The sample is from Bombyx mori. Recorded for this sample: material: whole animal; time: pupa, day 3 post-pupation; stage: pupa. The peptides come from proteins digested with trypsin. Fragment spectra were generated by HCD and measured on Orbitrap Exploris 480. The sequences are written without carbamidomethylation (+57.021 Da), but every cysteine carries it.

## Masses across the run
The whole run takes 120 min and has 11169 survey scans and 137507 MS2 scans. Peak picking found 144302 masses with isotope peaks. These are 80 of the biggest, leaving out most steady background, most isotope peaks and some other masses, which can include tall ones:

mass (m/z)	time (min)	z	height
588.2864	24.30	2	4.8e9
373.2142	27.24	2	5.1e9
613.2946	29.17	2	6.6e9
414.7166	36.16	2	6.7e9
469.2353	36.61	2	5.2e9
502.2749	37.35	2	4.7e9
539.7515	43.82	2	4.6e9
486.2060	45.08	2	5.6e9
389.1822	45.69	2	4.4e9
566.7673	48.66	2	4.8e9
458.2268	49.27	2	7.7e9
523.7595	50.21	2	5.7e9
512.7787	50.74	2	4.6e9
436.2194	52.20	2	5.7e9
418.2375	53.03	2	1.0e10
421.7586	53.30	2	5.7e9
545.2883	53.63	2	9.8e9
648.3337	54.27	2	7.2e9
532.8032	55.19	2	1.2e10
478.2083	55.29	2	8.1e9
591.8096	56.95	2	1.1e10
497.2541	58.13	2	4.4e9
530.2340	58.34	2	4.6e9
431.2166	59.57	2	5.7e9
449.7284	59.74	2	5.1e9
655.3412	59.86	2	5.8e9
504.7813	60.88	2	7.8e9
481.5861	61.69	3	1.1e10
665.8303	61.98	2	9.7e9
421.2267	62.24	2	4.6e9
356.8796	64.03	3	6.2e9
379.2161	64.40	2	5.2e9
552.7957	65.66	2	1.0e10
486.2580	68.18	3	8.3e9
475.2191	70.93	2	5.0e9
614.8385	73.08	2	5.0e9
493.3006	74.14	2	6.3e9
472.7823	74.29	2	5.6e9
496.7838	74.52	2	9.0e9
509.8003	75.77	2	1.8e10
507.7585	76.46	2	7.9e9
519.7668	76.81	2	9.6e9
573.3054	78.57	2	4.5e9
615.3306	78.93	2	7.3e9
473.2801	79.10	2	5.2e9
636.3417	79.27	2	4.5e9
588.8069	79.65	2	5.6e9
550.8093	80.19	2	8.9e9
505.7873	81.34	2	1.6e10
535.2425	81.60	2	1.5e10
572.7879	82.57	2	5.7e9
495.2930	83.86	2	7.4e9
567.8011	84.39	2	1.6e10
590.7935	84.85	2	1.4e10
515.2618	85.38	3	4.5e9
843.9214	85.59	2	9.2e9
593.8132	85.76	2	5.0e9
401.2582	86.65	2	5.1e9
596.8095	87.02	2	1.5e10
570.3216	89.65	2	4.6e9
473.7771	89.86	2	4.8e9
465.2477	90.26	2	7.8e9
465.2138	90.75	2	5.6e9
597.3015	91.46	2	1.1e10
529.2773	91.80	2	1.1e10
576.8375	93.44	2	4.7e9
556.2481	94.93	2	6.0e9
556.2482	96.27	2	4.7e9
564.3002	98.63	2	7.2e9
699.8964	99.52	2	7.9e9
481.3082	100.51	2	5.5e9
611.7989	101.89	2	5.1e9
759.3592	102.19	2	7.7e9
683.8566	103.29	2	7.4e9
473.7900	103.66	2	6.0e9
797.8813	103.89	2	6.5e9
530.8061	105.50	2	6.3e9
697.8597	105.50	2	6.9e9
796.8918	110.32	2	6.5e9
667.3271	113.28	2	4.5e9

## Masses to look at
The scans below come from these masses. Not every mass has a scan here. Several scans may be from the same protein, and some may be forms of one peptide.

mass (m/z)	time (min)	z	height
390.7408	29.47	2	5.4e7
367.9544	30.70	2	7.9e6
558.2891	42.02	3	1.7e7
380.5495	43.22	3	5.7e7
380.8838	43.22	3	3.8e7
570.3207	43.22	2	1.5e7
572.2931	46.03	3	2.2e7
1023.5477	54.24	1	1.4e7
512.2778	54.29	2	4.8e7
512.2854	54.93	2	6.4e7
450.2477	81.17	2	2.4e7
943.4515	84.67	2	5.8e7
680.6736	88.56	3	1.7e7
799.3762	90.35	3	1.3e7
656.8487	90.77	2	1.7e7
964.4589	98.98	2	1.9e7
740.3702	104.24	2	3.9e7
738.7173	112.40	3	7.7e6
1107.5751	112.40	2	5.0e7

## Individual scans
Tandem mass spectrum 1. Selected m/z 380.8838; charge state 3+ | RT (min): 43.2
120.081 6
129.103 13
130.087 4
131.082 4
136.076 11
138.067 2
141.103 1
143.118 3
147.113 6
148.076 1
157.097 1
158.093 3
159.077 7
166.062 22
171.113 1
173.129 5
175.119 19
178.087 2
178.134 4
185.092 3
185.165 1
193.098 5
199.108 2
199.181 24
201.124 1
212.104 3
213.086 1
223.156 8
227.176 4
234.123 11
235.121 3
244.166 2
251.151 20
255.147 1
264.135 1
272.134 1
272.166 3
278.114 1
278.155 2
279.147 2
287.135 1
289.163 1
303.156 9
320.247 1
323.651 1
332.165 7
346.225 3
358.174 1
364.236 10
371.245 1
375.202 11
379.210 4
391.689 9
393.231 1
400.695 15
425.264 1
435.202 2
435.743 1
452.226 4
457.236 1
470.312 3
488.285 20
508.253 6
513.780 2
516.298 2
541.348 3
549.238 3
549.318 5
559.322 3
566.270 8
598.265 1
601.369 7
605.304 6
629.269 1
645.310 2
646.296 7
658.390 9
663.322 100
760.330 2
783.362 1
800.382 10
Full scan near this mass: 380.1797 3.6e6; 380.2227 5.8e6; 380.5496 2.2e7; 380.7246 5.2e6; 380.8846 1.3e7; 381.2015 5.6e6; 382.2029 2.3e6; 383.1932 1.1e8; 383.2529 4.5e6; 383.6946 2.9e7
Annotated peaks:
mz,ion
663.322,y5
199.181,a2
251.151,int(IH)
175.119,y1
400.695,y6 2+
136.076,imm. Y
364.236,int(IIH)
800.382,y6
566.270,y4
223.156,int(IH-CO)
646.296,y5-NH3
332.165,y5 2+
227.176,b2
452.226,y3
212.104,int(PN)
235.121,int(HP)
158.093,y1-NH3
549.238,y4-NH3
435.202,y3-NH3
513.780,y8 2+
323.651,y5-NH3 2+
272.134,y2-NH3
457.236,y7 2+
289.163,y2
783.362,y6-NH3
278.114,int(NY)
Best match: IIIHPNYNR with an M+1 precursor
Reliability: 0.99
Not ruled out: -

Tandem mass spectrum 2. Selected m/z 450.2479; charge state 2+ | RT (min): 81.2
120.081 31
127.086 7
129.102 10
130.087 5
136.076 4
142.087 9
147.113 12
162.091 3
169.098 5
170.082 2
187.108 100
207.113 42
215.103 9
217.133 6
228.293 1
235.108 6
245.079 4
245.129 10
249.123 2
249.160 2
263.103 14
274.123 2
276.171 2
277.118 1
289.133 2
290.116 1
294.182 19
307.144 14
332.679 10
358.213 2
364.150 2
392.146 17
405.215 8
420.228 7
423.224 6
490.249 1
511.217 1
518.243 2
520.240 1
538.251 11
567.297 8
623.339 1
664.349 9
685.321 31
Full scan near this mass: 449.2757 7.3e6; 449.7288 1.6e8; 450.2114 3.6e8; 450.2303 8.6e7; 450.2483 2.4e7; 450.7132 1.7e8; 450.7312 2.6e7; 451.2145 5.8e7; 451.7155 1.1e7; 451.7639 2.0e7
Annotated peaks: none
Best match: no confident match

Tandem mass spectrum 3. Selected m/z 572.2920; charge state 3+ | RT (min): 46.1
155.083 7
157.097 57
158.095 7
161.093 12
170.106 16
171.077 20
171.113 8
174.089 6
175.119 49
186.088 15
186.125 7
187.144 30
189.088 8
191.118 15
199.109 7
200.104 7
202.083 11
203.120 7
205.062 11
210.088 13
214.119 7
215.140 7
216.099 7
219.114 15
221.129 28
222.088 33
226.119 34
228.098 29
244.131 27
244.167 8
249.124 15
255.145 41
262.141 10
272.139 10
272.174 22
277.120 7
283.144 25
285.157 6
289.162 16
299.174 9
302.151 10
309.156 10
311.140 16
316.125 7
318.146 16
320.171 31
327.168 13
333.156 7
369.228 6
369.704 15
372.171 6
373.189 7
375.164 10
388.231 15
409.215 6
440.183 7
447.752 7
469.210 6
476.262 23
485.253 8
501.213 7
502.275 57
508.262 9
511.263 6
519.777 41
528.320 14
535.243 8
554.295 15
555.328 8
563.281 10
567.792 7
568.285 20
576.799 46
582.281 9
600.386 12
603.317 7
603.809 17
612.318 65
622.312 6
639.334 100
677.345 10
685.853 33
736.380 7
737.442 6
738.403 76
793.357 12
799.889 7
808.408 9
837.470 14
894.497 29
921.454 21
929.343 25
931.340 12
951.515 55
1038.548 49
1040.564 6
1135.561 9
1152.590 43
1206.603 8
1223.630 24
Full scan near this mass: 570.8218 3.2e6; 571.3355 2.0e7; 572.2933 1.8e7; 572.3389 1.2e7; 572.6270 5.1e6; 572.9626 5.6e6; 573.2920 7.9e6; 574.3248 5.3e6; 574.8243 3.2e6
Annotated peaks:
mz,ion
639.334,y5
738.403,y6
612.318,y12 2+
502.275,y4
157.097,b2
951.515,y9
175.119,y1
1038.548,y10
576.799,y11 2+
1152.590,y11
519.777,y10 2+
226.119,b3-H2O
685.853,y13 2+
320.171,y5 2+
894.497,y8
221.129,int(TF-CO)
244.131,b3
1223.630,y12
476.262,y9 2+
568.285,y11-NH3 2+
171.077,int(ST-H2O)
603.809,y12-NH3 2+
289.162,y2
369.704,y6 2+
186.088,int(AN)
191.118,int(FA-CO)
249.124,int(TF)
219.114,int(FA)
388.231,y3
837.470,y7
327.168,b4-H2O
161.093,int(ST-CO)
202.083,int(NS)
272.139,y2-NH3
677.345,y13-NH3 2+
563.281,b6
808.408,y16 2+
1135.561,y11-NH3
189.088,int(ST)
485.253,y4-NH3
1206.603,y12-NH3
567.792,y11-H2O 2+
736.380,y14 2+
799.889,y16-NH3 2+
316.125,int(NSGG)
214.119,int(NV)
158.095,y1-NH3
333.156,int(FAN)
447.752,y8 2+
603.317,y12-H2O 2+
186.125,int(NV-CO)
622.312,y5-NH3
511.263,y10-NH3 2+
174.089,int(NS-CO)
Best match: VGSTFANSGGVVHNVNR
Reliability: 0.99
Not ruled out: -

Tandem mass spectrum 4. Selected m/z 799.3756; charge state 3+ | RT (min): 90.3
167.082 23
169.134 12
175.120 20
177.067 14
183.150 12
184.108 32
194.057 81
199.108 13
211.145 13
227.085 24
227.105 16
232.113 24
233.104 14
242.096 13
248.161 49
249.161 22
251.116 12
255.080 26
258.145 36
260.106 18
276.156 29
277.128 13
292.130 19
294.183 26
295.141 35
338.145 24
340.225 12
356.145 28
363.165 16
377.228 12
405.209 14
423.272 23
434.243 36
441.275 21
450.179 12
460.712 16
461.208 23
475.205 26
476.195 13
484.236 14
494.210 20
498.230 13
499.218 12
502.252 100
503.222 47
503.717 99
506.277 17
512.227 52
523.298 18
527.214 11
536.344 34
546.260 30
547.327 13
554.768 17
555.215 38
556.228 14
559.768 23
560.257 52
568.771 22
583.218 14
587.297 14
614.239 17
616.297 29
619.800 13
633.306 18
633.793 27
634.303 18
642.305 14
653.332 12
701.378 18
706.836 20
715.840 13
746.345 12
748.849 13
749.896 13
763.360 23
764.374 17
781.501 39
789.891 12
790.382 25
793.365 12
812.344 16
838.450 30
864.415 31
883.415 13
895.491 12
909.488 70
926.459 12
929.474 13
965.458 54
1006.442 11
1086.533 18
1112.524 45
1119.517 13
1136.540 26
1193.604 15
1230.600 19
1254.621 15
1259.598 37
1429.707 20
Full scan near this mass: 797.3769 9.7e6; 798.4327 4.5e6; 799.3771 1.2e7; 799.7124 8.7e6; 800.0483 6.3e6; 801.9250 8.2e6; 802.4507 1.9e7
Annotated peaks:
mz,ion
502.252,y4
503.717,b9-NH3 2+
965.458,y8
512.227,b9 2+
560.257,b10-NH3 2+
503.222,b9-H2O 2+
1112.524,y9
1259.598,y10
258.145,y2-H2O
864.415,y7
616.297,y5
276.156,y2
356.145,int(PEE)
633.793,b11-NH3 2+
475.205,b8-NH3 2+
1136.540,b10
232.113,a2
559.768,b10-H2O 2+
763.360,y6
568.771,b10 2+
1429.707,y12
706.836,b12-H2O 2+
260.106,b2
633.306,b11-H2O 2+
614.239,b5-NH3
506.277,int(PTHGL)
227.105,int(PE)
363.165,int(TFN)
812.344,b7-NH3
484.236,y4-H2O
642.305,b11 2+
715.840,b12 2+
242.096,b2-H2O
199.108,int(PT)
1119.517,b10-NH3
793.365,prec-NH3 3+
926.459,y16 2+
746.345,y6-NH3
527.214,b4-NH3
Best match: QMFHSPTHGLFFTTFNPEEK with an M+1 precursor
Reliability: 0.99
Not ruled out: -

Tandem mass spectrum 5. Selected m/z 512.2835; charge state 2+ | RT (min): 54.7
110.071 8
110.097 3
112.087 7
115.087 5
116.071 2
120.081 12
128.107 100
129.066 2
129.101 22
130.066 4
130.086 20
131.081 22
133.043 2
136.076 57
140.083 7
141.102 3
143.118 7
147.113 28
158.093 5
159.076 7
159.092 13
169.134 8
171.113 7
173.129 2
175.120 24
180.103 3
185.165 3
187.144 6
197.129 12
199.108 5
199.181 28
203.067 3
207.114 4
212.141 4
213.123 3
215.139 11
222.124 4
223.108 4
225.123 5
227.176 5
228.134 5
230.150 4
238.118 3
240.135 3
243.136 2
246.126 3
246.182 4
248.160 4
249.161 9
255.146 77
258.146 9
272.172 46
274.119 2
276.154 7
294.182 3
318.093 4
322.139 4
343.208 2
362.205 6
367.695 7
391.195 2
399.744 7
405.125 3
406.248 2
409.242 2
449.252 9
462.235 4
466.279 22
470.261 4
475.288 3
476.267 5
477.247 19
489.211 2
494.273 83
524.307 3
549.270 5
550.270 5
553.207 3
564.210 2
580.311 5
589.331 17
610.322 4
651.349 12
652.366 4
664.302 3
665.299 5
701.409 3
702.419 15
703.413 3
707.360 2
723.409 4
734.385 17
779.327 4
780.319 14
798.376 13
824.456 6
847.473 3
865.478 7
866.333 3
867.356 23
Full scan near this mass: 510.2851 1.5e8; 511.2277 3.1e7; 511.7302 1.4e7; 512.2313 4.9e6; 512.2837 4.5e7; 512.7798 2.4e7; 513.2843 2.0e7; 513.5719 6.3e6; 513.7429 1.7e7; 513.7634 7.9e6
Annotated peaks:
mz,ion
136.076,imm. Y
147.113,y1
129.101,y1-H2O
131.081,a2
130.086,y1-NH3
589.331,y5
702.419,y6
159.076,b2
865.478,y7
362.205,y3
549.270,b5
322.139,b3
230.150,y2-H2O
248.160,y2
475.288,y4
847.473,y7-H2O
Best match: SAYLNLNTK
Reliability: 0.90
Not ruled out: -

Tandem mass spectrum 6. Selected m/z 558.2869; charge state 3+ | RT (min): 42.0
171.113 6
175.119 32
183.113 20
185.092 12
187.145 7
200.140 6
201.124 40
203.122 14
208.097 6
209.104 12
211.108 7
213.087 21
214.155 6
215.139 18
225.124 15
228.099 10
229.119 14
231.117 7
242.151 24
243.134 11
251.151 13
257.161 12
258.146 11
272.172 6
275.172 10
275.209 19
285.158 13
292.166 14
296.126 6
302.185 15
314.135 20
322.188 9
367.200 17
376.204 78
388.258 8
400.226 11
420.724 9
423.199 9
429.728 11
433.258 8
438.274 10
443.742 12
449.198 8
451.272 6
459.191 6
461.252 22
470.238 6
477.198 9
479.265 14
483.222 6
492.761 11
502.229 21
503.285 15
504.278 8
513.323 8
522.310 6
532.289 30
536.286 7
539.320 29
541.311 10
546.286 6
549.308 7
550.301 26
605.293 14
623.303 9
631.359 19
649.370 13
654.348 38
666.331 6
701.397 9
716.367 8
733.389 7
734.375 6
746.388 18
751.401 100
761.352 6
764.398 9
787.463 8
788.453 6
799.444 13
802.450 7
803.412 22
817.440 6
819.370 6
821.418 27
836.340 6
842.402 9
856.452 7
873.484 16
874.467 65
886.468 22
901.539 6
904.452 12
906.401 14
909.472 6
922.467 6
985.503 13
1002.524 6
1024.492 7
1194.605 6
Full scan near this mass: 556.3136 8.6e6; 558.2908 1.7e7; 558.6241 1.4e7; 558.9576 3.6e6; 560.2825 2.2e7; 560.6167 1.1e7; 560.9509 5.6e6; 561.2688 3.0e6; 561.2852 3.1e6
Annotated peaks:
mz,ion
751.401,y6
376.204,y6 2+
201.124,a2
654.348,y5
532.289,b5-H2O
539.320,y4
821.418,b8
550.301,b5
461.252,b4-H2O
803.412,b8-H2O
213.087,int(PD)
314.135,int(TPD)
631.359,b6-H2O
275.209,y2
746.388,b7-H2O
367.200,y6-H2O 2+
605.293,int(PDTYK)
479.265,b4
292.166,int(YK)
229.119,b2
649.370,b6
251.151,int(LH)
209.104,int(HA)
904.452,b9-H2O
185.092,int(PD-CO)
438.274,y3
764.398,b7
477.198,int(PDTY)
423.199,int(HAVD)
322.188,int(LHA)
1024.492,y9
733.389,y6-H2O
211.108,b2-H2O
451.272,a4
909.472,y8
922.467,b9
734.375,y6-NH3
666.331,y12 2+
296.126,int(TPD-H2O)
1194.605,y11
171.113,int(AV)
522.310,a5
Best match: EVLHAVDGTPDTYKK
Reliability: 0.90
Not ruled out: -
Looks chimeric with: LQGTNVDIQK/2 at m/z 558.31, with b2 242.151, y2 275.172, y3 388.258, y4 503.285, y7 817.440, y8 874.467, y9 1002.524

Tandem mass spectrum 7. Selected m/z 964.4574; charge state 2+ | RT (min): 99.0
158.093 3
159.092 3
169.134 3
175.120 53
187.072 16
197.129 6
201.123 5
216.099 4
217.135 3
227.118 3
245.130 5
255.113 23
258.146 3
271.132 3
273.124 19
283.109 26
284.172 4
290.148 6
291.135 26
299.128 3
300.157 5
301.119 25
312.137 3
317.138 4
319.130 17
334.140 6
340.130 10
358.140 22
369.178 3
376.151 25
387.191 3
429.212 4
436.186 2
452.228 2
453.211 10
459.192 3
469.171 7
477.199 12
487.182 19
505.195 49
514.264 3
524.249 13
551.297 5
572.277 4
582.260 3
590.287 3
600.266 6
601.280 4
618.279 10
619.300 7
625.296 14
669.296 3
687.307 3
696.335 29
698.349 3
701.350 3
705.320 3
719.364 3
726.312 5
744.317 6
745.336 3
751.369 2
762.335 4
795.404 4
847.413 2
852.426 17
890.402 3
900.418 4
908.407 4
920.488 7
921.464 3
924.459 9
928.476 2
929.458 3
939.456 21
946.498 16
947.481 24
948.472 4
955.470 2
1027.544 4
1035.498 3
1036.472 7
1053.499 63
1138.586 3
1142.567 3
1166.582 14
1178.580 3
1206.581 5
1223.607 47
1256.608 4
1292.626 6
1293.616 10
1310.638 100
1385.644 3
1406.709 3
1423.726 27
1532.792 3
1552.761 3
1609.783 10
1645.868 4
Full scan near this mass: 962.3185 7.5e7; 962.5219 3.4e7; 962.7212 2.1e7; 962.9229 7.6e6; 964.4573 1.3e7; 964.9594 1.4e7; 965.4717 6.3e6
Annotated peaks:
mz,ion
1310.638,y13
1053.499,y10
175.120,y1
505.195,b4
1223.607,y12
696.335,y6
1423.726,y14
291.135,a2
376.151,b3
301.119,b2-H2O
358.140,b3-H2O
939.456,y9
273.124,y2-NH3
487.182,b4-H2O
852.426,y8
319.130,b2
187.072,int(GE)
625.296,y5
1166.582,y11
524.249,y4
477.199,a4
1293.616,y13-NH3
1609.783,y16
618.279,b5
453.211,y3
1036.472,y10-NH3
334.140,int(FGE)
290.148,y2
1292.626,y13-H2O
600.266,b5-H2O
744.317,b7-H2O
300.157,int(GEI)
201.123,int(IS)
1206.581,y12-NH3
795.404,y7
762.335,b7
158.093,y1-NH3
687.307,b6-H2O
590.287,a5
387.191,int(GEIS)
1552.761,y15
258.146,int(ISG)
1035.498,y10-H2O
436.186,y3-NH3
Best match: (+42.01)-EFGEISGINSGVATAYDR
Reliability: 0.75
Not ruled out: -

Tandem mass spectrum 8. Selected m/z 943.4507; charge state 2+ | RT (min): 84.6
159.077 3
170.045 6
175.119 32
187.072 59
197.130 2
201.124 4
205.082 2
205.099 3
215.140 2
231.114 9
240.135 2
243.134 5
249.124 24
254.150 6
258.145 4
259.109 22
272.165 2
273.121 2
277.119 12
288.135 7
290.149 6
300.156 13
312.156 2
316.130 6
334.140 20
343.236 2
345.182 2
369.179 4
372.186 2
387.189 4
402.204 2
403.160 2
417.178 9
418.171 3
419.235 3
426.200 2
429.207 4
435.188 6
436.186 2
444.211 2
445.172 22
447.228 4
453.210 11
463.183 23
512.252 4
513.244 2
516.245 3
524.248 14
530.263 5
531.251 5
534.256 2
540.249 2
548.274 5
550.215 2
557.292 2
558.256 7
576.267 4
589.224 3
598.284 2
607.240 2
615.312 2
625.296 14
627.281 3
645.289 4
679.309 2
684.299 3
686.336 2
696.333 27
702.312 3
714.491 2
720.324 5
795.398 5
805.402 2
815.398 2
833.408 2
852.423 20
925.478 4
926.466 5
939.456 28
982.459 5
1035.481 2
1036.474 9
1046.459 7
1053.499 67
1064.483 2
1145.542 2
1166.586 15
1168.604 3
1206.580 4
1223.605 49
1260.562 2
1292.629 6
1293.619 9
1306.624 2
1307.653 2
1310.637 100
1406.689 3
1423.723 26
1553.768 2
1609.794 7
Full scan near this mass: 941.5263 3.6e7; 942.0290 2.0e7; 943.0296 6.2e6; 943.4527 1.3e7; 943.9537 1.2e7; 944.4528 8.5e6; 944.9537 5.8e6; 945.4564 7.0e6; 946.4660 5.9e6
Annotated peaks:
mz,ion
1310.637,y13
1053.499,y10
187.072,int(GE)
1223.605,y12
175.119,y1
939.456,y9
696.333,y6
1423.723,y14
249.124,a2
463.183,b4
259.109,b2-H2O
445.172,b4-H2O
852.423,y8
334.140,b3
1166.586,y11
524.248,y4
625.296,y5
300.156,int(GEI)
277.119,b2
453.210,y3
1036.474,y10-NH3
1293.619,y13-NH3
1609.794,y16
558.256,b5-H2O
316.130,b3-H2O
290.149,y2
435.188,a4
1292.629,y13-H2O
548.274,a5
243.134,int(EI)
795.398,y7
720.324,b7
387.189,int(GEIS)
201.124,int(IS)
645.289,b6-H2O
1206.580,y12-NH3
258.145,int(ISG)
576.267,b5
447.228,int(FGEI)
702.312,b7-H2O
159.077,int(GE-CO)
1406.689,y14-NH3
205.099,int(FG)
815.398,b8-H2O
215.140,int(EI-CO)
436.186,y3-NH3
1035.481,y10-H2O
240.135,int(ISG-H2O)
833.408,b8
372.186,int(SGIN)
805.402,y16 2+
273.121,y2-NH3
679.309,y6-NH3
Best match: EFGEISGINSGVATAYDR
Reliability: 0.99
Not ruled out: -

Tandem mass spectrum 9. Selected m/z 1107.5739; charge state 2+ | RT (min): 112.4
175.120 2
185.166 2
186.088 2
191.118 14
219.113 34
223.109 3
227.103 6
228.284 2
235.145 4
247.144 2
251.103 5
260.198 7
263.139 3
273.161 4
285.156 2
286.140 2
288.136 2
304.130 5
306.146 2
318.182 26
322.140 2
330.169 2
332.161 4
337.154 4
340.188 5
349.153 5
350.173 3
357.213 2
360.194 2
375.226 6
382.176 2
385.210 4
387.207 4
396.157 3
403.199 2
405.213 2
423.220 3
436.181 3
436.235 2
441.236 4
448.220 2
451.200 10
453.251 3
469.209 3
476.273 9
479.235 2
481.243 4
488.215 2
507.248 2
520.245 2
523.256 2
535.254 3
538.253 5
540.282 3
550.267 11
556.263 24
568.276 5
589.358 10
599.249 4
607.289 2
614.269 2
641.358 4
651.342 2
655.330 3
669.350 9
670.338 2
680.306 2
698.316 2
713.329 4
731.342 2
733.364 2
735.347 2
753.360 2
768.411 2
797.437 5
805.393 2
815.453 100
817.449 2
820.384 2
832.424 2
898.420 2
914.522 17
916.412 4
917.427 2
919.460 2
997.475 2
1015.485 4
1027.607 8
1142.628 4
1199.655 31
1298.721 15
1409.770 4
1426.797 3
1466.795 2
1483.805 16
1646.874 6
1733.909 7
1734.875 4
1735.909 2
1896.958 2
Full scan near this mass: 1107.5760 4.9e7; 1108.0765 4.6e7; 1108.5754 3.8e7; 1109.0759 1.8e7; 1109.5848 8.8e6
Annotated peaks:
mz,ion
815.453,y7
219.113,b2
1199.655,y11
318.182,b3
556.263,int(PELTD)
914.522,y8
1483.805,y14
1298.721,y12
191.118,a2
550.267,b5-H2O
589.358,y5
476.273,y4
669.350,int(PELTDI)
1027.607,y9
1733.909,y16
260.198,y2
1646.874,y15
227.103,int(PE)
375.226,y3
340.188,int(PEL)
251.103,int(YS)
797.437,y7-H2O
349.153,int(YGQ)
568.276,b5
1142.628,y10
1015.485,b9
713.329,b6-H2O
641.358,y12-NH3 2+
916.412,b8
441.236,int(PELT)
385.210,int(VGDI)
332.161,int(VYS-H2O)
481.243,b4
1409.770,y13-NH3
235.145,int(VY-CO)
350.173,int(VYS)
223.109,int(YS-CO)
1426.797,y13
263.139,int(VY)
540.282,a5
453.251,a4
436.181,int(SYGQ)
186.088,int(GQ)
731.342,b6
1896.958,y17
997.475,b9-H2O
247.144,int(FV)
286.140,int(GDI)
1466.795,y14-NH3
330.169,int(LTD)
898.420,b8-H2O
357.213,y3-H2O
285.156,int(GQV)
448.220,int(YGQV)
Best match: AFVYSYGQVGDIVPELTDIK
Reliability: 0.99
Not ruled out: -

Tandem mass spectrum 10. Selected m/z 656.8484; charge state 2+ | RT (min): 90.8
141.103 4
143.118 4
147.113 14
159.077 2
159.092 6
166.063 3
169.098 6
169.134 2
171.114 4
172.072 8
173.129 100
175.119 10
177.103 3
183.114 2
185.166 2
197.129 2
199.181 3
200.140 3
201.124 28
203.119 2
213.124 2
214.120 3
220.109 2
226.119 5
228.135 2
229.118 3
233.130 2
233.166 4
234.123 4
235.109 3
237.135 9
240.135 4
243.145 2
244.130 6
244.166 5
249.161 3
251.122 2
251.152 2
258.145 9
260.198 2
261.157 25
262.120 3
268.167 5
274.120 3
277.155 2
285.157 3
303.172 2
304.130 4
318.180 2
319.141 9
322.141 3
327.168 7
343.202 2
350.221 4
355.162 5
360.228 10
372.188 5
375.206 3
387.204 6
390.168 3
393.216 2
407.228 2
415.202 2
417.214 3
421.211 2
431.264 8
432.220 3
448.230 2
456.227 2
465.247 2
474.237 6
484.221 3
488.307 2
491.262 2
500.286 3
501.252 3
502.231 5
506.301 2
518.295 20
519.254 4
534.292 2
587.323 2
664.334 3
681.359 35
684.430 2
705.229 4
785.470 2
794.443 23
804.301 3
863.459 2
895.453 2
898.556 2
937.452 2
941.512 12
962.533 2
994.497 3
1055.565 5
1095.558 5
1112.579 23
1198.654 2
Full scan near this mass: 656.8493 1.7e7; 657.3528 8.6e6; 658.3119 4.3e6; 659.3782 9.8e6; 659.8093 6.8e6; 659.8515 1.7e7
Annotated peaks:
mz,ion
173.129,a2
681.359,y6
201.124,b2
261.157,y2
794.443,y7
1112.579,y10
518.295,y5
147.113,y1
941.512,y8
360.228,y3
258.145,b3
319.141,int(GNF)
431.264,y4
172.072,int(GN)
244.130,y2-NH3
502.231,b5-NH3
372.188,b4
1095.558,y10-NH3
355.162,b4-NH3
1055.565,y9
304.130,int(YSA-H2O)
519.254,b5
143.118,int(LG-CO)
234.123,int(NF-CO)
171.114,int(LG)
240.135,b3-H2O
322.141,int(YSA)
664.334,y6-NH3
262.120,int(NF)
285.157,int(LGN)
249.161,int(LY-CO)
375.206,int(NFL)
500.286,y5-H2O
501.252,b5-H2O
214.120,int(VN)
277.155,int(LY)
243.145,y2-H2O
421.211,int(YSAV)
183.114,b2-H2O
491.262,a5
343.202,y3-NH3
159.077,int(SA)
Best match: SLGNFLYSAVNK
Reliability: 0.99
Not ruled out: -
Looks chimeric with: VHLVGIDIFNGK/2 at m/z 656.38, with b2 237.135, y3 318.180, b3 350.221, y4 465.247, y8 863.459, y9 962.533

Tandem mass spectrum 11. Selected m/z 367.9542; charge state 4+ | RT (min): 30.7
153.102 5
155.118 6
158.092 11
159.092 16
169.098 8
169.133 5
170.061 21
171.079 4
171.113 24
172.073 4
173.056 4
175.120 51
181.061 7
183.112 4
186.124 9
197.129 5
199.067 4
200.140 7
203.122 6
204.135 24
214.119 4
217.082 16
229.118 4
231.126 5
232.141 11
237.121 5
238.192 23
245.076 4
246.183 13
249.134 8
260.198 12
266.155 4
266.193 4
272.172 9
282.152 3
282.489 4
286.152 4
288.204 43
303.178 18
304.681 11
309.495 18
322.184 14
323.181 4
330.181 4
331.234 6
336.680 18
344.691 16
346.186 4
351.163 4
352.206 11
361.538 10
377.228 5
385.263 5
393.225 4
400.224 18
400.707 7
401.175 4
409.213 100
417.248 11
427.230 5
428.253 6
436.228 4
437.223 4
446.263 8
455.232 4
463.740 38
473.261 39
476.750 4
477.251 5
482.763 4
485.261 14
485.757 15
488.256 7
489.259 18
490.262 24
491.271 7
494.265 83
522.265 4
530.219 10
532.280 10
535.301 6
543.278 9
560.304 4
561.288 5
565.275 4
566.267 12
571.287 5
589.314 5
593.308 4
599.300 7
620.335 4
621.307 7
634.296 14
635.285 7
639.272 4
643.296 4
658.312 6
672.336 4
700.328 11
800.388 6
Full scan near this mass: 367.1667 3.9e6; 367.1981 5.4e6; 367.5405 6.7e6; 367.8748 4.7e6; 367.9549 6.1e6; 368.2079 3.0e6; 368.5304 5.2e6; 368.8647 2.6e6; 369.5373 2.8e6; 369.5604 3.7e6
Annotated peaks: none
Best match: not identified

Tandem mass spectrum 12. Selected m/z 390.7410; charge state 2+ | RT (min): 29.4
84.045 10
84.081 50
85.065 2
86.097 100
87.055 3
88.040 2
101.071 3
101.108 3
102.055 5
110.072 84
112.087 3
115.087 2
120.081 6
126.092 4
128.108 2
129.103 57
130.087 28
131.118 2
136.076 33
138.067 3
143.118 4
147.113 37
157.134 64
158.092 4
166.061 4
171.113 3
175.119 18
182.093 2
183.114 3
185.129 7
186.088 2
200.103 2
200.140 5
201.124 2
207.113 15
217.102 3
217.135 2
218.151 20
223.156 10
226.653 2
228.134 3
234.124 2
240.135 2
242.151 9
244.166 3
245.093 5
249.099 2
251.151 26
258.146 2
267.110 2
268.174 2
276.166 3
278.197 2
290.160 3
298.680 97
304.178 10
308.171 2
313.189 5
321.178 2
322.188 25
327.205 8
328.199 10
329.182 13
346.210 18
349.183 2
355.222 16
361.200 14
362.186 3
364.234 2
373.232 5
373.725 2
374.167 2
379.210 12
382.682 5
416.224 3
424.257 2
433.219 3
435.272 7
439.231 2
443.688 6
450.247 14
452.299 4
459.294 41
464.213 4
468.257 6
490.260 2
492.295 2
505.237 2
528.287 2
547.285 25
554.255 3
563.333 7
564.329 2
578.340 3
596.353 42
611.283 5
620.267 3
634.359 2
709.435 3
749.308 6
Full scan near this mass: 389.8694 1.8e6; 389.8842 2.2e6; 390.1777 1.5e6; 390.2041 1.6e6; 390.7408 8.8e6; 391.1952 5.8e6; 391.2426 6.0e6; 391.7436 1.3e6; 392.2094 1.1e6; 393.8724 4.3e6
Annotated peaks:
mz,ion
86.097,imm. L/I
298.680,y5 2+
110.072,imm. H
157.134,a2
129.103,y1-H2O
84.081,imm. K-NH3
596.353,y5
459.294,y4
147.113,y1
130.087,y1-NH3
251.151,int(LH)
322.188,b3
218.151,y2
346.210,y3
355.222,y6 2+
450.247,int(HLQA)
329.182,y3-NH3
379.210,int(HLQ)
223.156,int(LH-CO)
328.199,y3-H2O
304.178,b3-H2O
84.045,imm. Q-NH3
242.151,int(LQ)
185.129,b2
435.272,b4
563.333,b5
200.140,y2-H2O
313.189,int(LQA)
709.435,y6
101.071,imm. Q
101.108,imm. K
364.234,int(LHL)
200.103,int(QA)
492.295,int(LHLQ)
201.124,y2-NH3
Best match: ALHLQAK
Reliability: 0.99
Not ruled out: -

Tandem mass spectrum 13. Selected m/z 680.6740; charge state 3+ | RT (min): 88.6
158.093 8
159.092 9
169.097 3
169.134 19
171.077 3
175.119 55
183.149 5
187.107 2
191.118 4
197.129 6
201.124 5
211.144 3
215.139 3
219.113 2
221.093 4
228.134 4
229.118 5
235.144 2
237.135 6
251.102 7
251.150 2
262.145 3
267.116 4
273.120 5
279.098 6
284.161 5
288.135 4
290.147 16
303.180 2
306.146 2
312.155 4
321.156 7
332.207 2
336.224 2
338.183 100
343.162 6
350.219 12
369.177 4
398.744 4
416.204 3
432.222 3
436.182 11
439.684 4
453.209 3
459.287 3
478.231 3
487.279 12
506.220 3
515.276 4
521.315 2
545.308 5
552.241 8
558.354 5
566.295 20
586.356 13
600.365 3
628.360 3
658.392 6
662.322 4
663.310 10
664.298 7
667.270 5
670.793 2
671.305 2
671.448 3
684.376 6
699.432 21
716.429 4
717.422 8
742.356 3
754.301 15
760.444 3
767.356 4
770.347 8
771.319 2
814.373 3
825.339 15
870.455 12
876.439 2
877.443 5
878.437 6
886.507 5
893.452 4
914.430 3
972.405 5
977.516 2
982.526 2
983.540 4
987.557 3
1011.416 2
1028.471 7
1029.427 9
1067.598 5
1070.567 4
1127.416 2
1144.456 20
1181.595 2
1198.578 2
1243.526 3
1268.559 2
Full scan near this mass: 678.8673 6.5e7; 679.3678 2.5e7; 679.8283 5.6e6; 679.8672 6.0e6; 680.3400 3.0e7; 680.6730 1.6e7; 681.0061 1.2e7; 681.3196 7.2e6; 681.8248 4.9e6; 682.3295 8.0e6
Annotated peaks:
mz,ion
175.119,y1
699.432,b6
1144.456,y10
290.147,y2
754.301,y6
825.339,y7
350.219,b3
487.279,b4
1029.427,y9
552.241,y4
158.093,y1-NH3
237.135,b2
273.120,y2-NH3
972.405,y8
667.270,y5
1067.598,b10
312.155,int(PVN(+0.98))
398.744,b7 2+
369.177,int(PVN(+0.98)G)
288.135,int(FAS-H2O)
1243.526,y11
306.146,int(FAS)
332.207,b3-H2O
670.793,y12 2+
1011.416,y9-H2O
Best match: VHLHVIPVN(+0.98)GFASDFDDR with an M+1 precursor
Reliability: 0.90
Not ruled out: -

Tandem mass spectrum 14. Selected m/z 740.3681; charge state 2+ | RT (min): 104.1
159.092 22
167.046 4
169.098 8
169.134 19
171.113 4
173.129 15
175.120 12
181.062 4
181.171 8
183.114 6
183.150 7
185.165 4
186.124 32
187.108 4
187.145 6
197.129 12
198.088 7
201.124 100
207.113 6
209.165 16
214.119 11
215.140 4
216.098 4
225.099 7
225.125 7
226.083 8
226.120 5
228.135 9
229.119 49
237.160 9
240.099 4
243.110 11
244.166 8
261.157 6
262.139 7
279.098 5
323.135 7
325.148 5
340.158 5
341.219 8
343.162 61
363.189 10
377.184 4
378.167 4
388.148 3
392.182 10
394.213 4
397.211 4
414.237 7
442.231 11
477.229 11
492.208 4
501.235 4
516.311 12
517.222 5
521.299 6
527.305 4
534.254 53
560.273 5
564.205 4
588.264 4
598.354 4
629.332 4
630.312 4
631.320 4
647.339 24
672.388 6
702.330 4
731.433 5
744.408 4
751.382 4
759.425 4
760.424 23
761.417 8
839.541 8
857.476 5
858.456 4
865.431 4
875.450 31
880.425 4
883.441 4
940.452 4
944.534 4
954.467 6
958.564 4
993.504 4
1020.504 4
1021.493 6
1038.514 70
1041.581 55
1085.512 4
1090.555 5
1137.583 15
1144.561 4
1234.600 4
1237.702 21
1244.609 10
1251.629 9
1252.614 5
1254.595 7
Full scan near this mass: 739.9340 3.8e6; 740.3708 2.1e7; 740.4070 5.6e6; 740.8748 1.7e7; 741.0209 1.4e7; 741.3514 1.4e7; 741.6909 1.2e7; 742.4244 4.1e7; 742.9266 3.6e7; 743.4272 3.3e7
Annotated peaks:
mz,ion
201.124,a2
1038.514,y9
343.162,b3
534.254,y5
229.119,b2
186.124,int(NV-CO)
875.450,y8
647.339,y6
760.424,y7
1137.583,y10
214.119,int(NV)
477.229,y4
442.231,b4
392.182,int(YDL)
363.189,y3
1251.629,y11
228.135,int(LN)
262.139,y2
198.088,int(NT-H2O)
414.237,a4
1021.493,y9-NH3
279.098,int(YD)
517.222,y5-NH3
325.148,b3-H2O
1020.504,y9-H2O
171.113,int(IG)
1234.600,y11-NH3
378.167,int(VYD)
377.184,int(NVY)
492.208,int(NVYD)
216.098,int(NT)
630.312,y6-NH3
588.264,b5-NH3
629.332,y6-H2O
388.148,int(GNTD)
Best match: DLNVYDLIGNTDK
Reliability: 0.99
Not ruled out: -

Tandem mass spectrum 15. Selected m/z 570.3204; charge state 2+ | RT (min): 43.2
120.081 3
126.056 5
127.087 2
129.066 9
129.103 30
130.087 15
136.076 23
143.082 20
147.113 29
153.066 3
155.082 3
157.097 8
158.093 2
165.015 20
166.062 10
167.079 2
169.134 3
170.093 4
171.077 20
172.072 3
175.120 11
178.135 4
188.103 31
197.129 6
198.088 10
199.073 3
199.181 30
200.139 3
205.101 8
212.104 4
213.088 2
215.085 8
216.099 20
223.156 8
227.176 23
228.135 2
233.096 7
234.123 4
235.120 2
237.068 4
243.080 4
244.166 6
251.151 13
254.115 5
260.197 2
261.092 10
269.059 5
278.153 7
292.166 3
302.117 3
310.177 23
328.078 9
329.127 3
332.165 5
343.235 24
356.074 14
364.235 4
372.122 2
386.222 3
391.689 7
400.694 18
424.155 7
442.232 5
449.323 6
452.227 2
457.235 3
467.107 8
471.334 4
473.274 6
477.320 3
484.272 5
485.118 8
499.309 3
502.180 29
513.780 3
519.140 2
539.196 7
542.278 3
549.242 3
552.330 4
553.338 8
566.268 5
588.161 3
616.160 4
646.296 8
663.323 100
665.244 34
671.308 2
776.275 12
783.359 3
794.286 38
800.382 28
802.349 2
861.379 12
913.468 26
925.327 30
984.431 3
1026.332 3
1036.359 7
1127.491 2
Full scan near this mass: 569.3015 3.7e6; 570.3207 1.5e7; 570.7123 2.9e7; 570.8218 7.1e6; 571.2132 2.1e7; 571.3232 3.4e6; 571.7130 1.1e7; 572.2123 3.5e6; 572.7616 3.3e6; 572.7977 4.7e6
Annotated peaks:
mz,ion
663.323,y5
199.181,a2
800.382,y6
913.468,y7
136.076,imm. Y
227.176,b2
400.694,y6 2+
175.120,y1
646.296,y5-NH3
449.323,a4
332.165,y5 2+
566.268,y4
364.235,int(IIH)
457.235,y7 2+
477.320,b4
549.242,y4-NH3
513.780,y8 2+
783.359,y6-NH3
158.093,y1-NH3
452.227,y3
Best match: IIIHPNYNR
Reliability: 0.99
Not ruled out: -

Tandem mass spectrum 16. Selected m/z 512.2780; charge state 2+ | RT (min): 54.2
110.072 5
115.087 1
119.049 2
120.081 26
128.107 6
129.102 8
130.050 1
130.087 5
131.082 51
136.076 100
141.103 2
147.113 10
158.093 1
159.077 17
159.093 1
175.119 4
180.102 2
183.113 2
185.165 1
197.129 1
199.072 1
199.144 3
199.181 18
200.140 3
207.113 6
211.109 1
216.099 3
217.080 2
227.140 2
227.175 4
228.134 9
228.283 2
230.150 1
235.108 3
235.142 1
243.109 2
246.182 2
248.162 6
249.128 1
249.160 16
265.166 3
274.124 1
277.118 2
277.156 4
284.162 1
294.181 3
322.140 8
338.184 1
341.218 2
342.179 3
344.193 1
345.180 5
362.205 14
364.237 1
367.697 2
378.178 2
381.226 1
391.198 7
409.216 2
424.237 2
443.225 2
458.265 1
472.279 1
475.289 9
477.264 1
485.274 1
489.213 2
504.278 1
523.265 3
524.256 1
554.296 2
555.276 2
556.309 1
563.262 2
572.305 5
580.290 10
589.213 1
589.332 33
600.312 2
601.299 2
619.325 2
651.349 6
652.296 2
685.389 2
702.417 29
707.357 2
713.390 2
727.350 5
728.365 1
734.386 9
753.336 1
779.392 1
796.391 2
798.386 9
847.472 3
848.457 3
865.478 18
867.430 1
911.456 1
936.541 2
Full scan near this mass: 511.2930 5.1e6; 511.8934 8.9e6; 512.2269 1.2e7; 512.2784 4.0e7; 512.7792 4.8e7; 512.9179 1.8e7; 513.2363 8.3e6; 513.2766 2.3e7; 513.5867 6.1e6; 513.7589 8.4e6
Same precursor as scan 5 and at about the same time. The peaks in common include scan 5's b3, y1, y2, y3, y4, y5, y6 and y7.
Annotated peaks:
mz,ion
136.076,imm. Y
131.082,a2
589.332,y5
702.417,y6
865.478,y7
159.077,b2
249.160,int(YL-CO)
362.205,y3
147.113,y1
475.289,y4
228.134,int(LN)
322.140,b3
129.102,y1-H2O
391.198,int(YLN)
248.162,y2
207.113,int(AY-CO)
345.180,y3-NH3
572.305,y5-NH3
130.087,y1-NH3
277.156,int(YL)
235.108,int(AY)
342.179,int(NLN)
848.457,y7-NH3
200.140,int(LN-CO)
847.472,y7-H2O
216.099,int(NT)
685.389,y6-NH3
443.225,int(NLNT)
424.237,y7-H2O 2+
341.218,int(LNL)
344.193,y3-H2O
230.150,y2-H2O
458.265,y4-NH3
Best match: SAYLNLNTK
Reliability: 0.98
Not ruled out: -

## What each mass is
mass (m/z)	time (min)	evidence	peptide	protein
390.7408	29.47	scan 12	ALHLQAK	BmorCPH7
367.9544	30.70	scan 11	unknown	-
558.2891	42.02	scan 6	EVLHAVDGTPDTYKK	Cation-dependent mannose-6-phosphate receptor (A0A8R2ALS9)
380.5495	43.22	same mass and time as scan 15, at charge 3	IIIHPNYNR	trypsin (A0A8R2AJH1)
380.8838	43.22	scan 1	IIIHPNYNR with an M+1 precursor	trypsin (A0A8R2AJH1)
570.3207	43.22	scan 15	IIIHPNYNR	trypsin (A0A8R2AJH1)
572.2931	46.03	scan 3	VGSTFANSGGVVHNVNR	trypsin (A0A8R2AJH1)
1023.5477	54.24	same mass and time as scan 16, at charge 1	SAYLNLNTK	Ommochrome-binding protein-like (A0A8R1WGK6)
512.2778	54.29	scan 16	SAYLNLNTK	Ommochrome-binding protein-like (A0A8R1WGK6)
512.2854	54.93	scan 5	SAYLNLNTK	Ommochrome-binding protein-like (A0A8R1WGK6)
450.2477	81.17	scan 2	unknown	-
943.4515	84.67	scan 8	EFGEISGINSGVATAYDR	Ommochrome-binding protein-like (A0A8R1WGK6)
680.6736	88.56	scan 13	VHLHVIPVN(+0.98)GFASDFDDR with an M+1 precursor	Ommochrome-binding protein-like (A0A8R1WGK6)
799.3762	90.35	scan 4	QMFHSPTHGLFFTTFNPEEK with an M+1 precursor	Ommochrome-binding protein-like (A0A8R1WGK6)
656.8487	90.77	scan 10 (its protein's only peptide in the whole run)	SLGNFLYSAVNK	BSD domain-containing protein (A0A8R2QY04) (rests on one peptide)
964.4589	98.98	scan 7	(+42.01)-EFGEISGINSGVATAYDR (uncertain)	Ommochrome-binding protein-like (A0A8R1WGK6), if the peptide is right
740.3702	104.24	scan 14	DLNVYDLIGNTDK	Cation-dependent mannose-6-phosphate receptor (A0A8R2ALS9)
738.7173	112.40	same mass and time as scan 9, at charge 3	AFVYSYGQVGDIVPELTDIK	Ommochrome-binding protein-like (A0A8R1WGK6)
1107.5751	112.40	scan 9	AFVYSYGQVGDIVPELTDIK	Ommochrome-binding protein-like (A0A8R1WGK6)

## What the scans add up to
- Scans 1, 3 and 15: 2 peptides of trypsin (101738353, A0A8R2AJH1). These scans cover residues 84-109 of its 256 residues.
- Scans 4, 5, 8, 9, 13 and 16: 5 peptides of Ommochrome-binding protein-like (101745375, A0A8R1WGK6). These scans cover residues 57-83, 118-157 and 190-207 of its 262 residues. Scan 7 may belong here too.
- Scans 6 and 14: 2 peptides of Cation-dependent mannose-6-phosphate receptor (101744659, A0A8R2ALS9). These scans cover residues 105-132 of its 275 residues.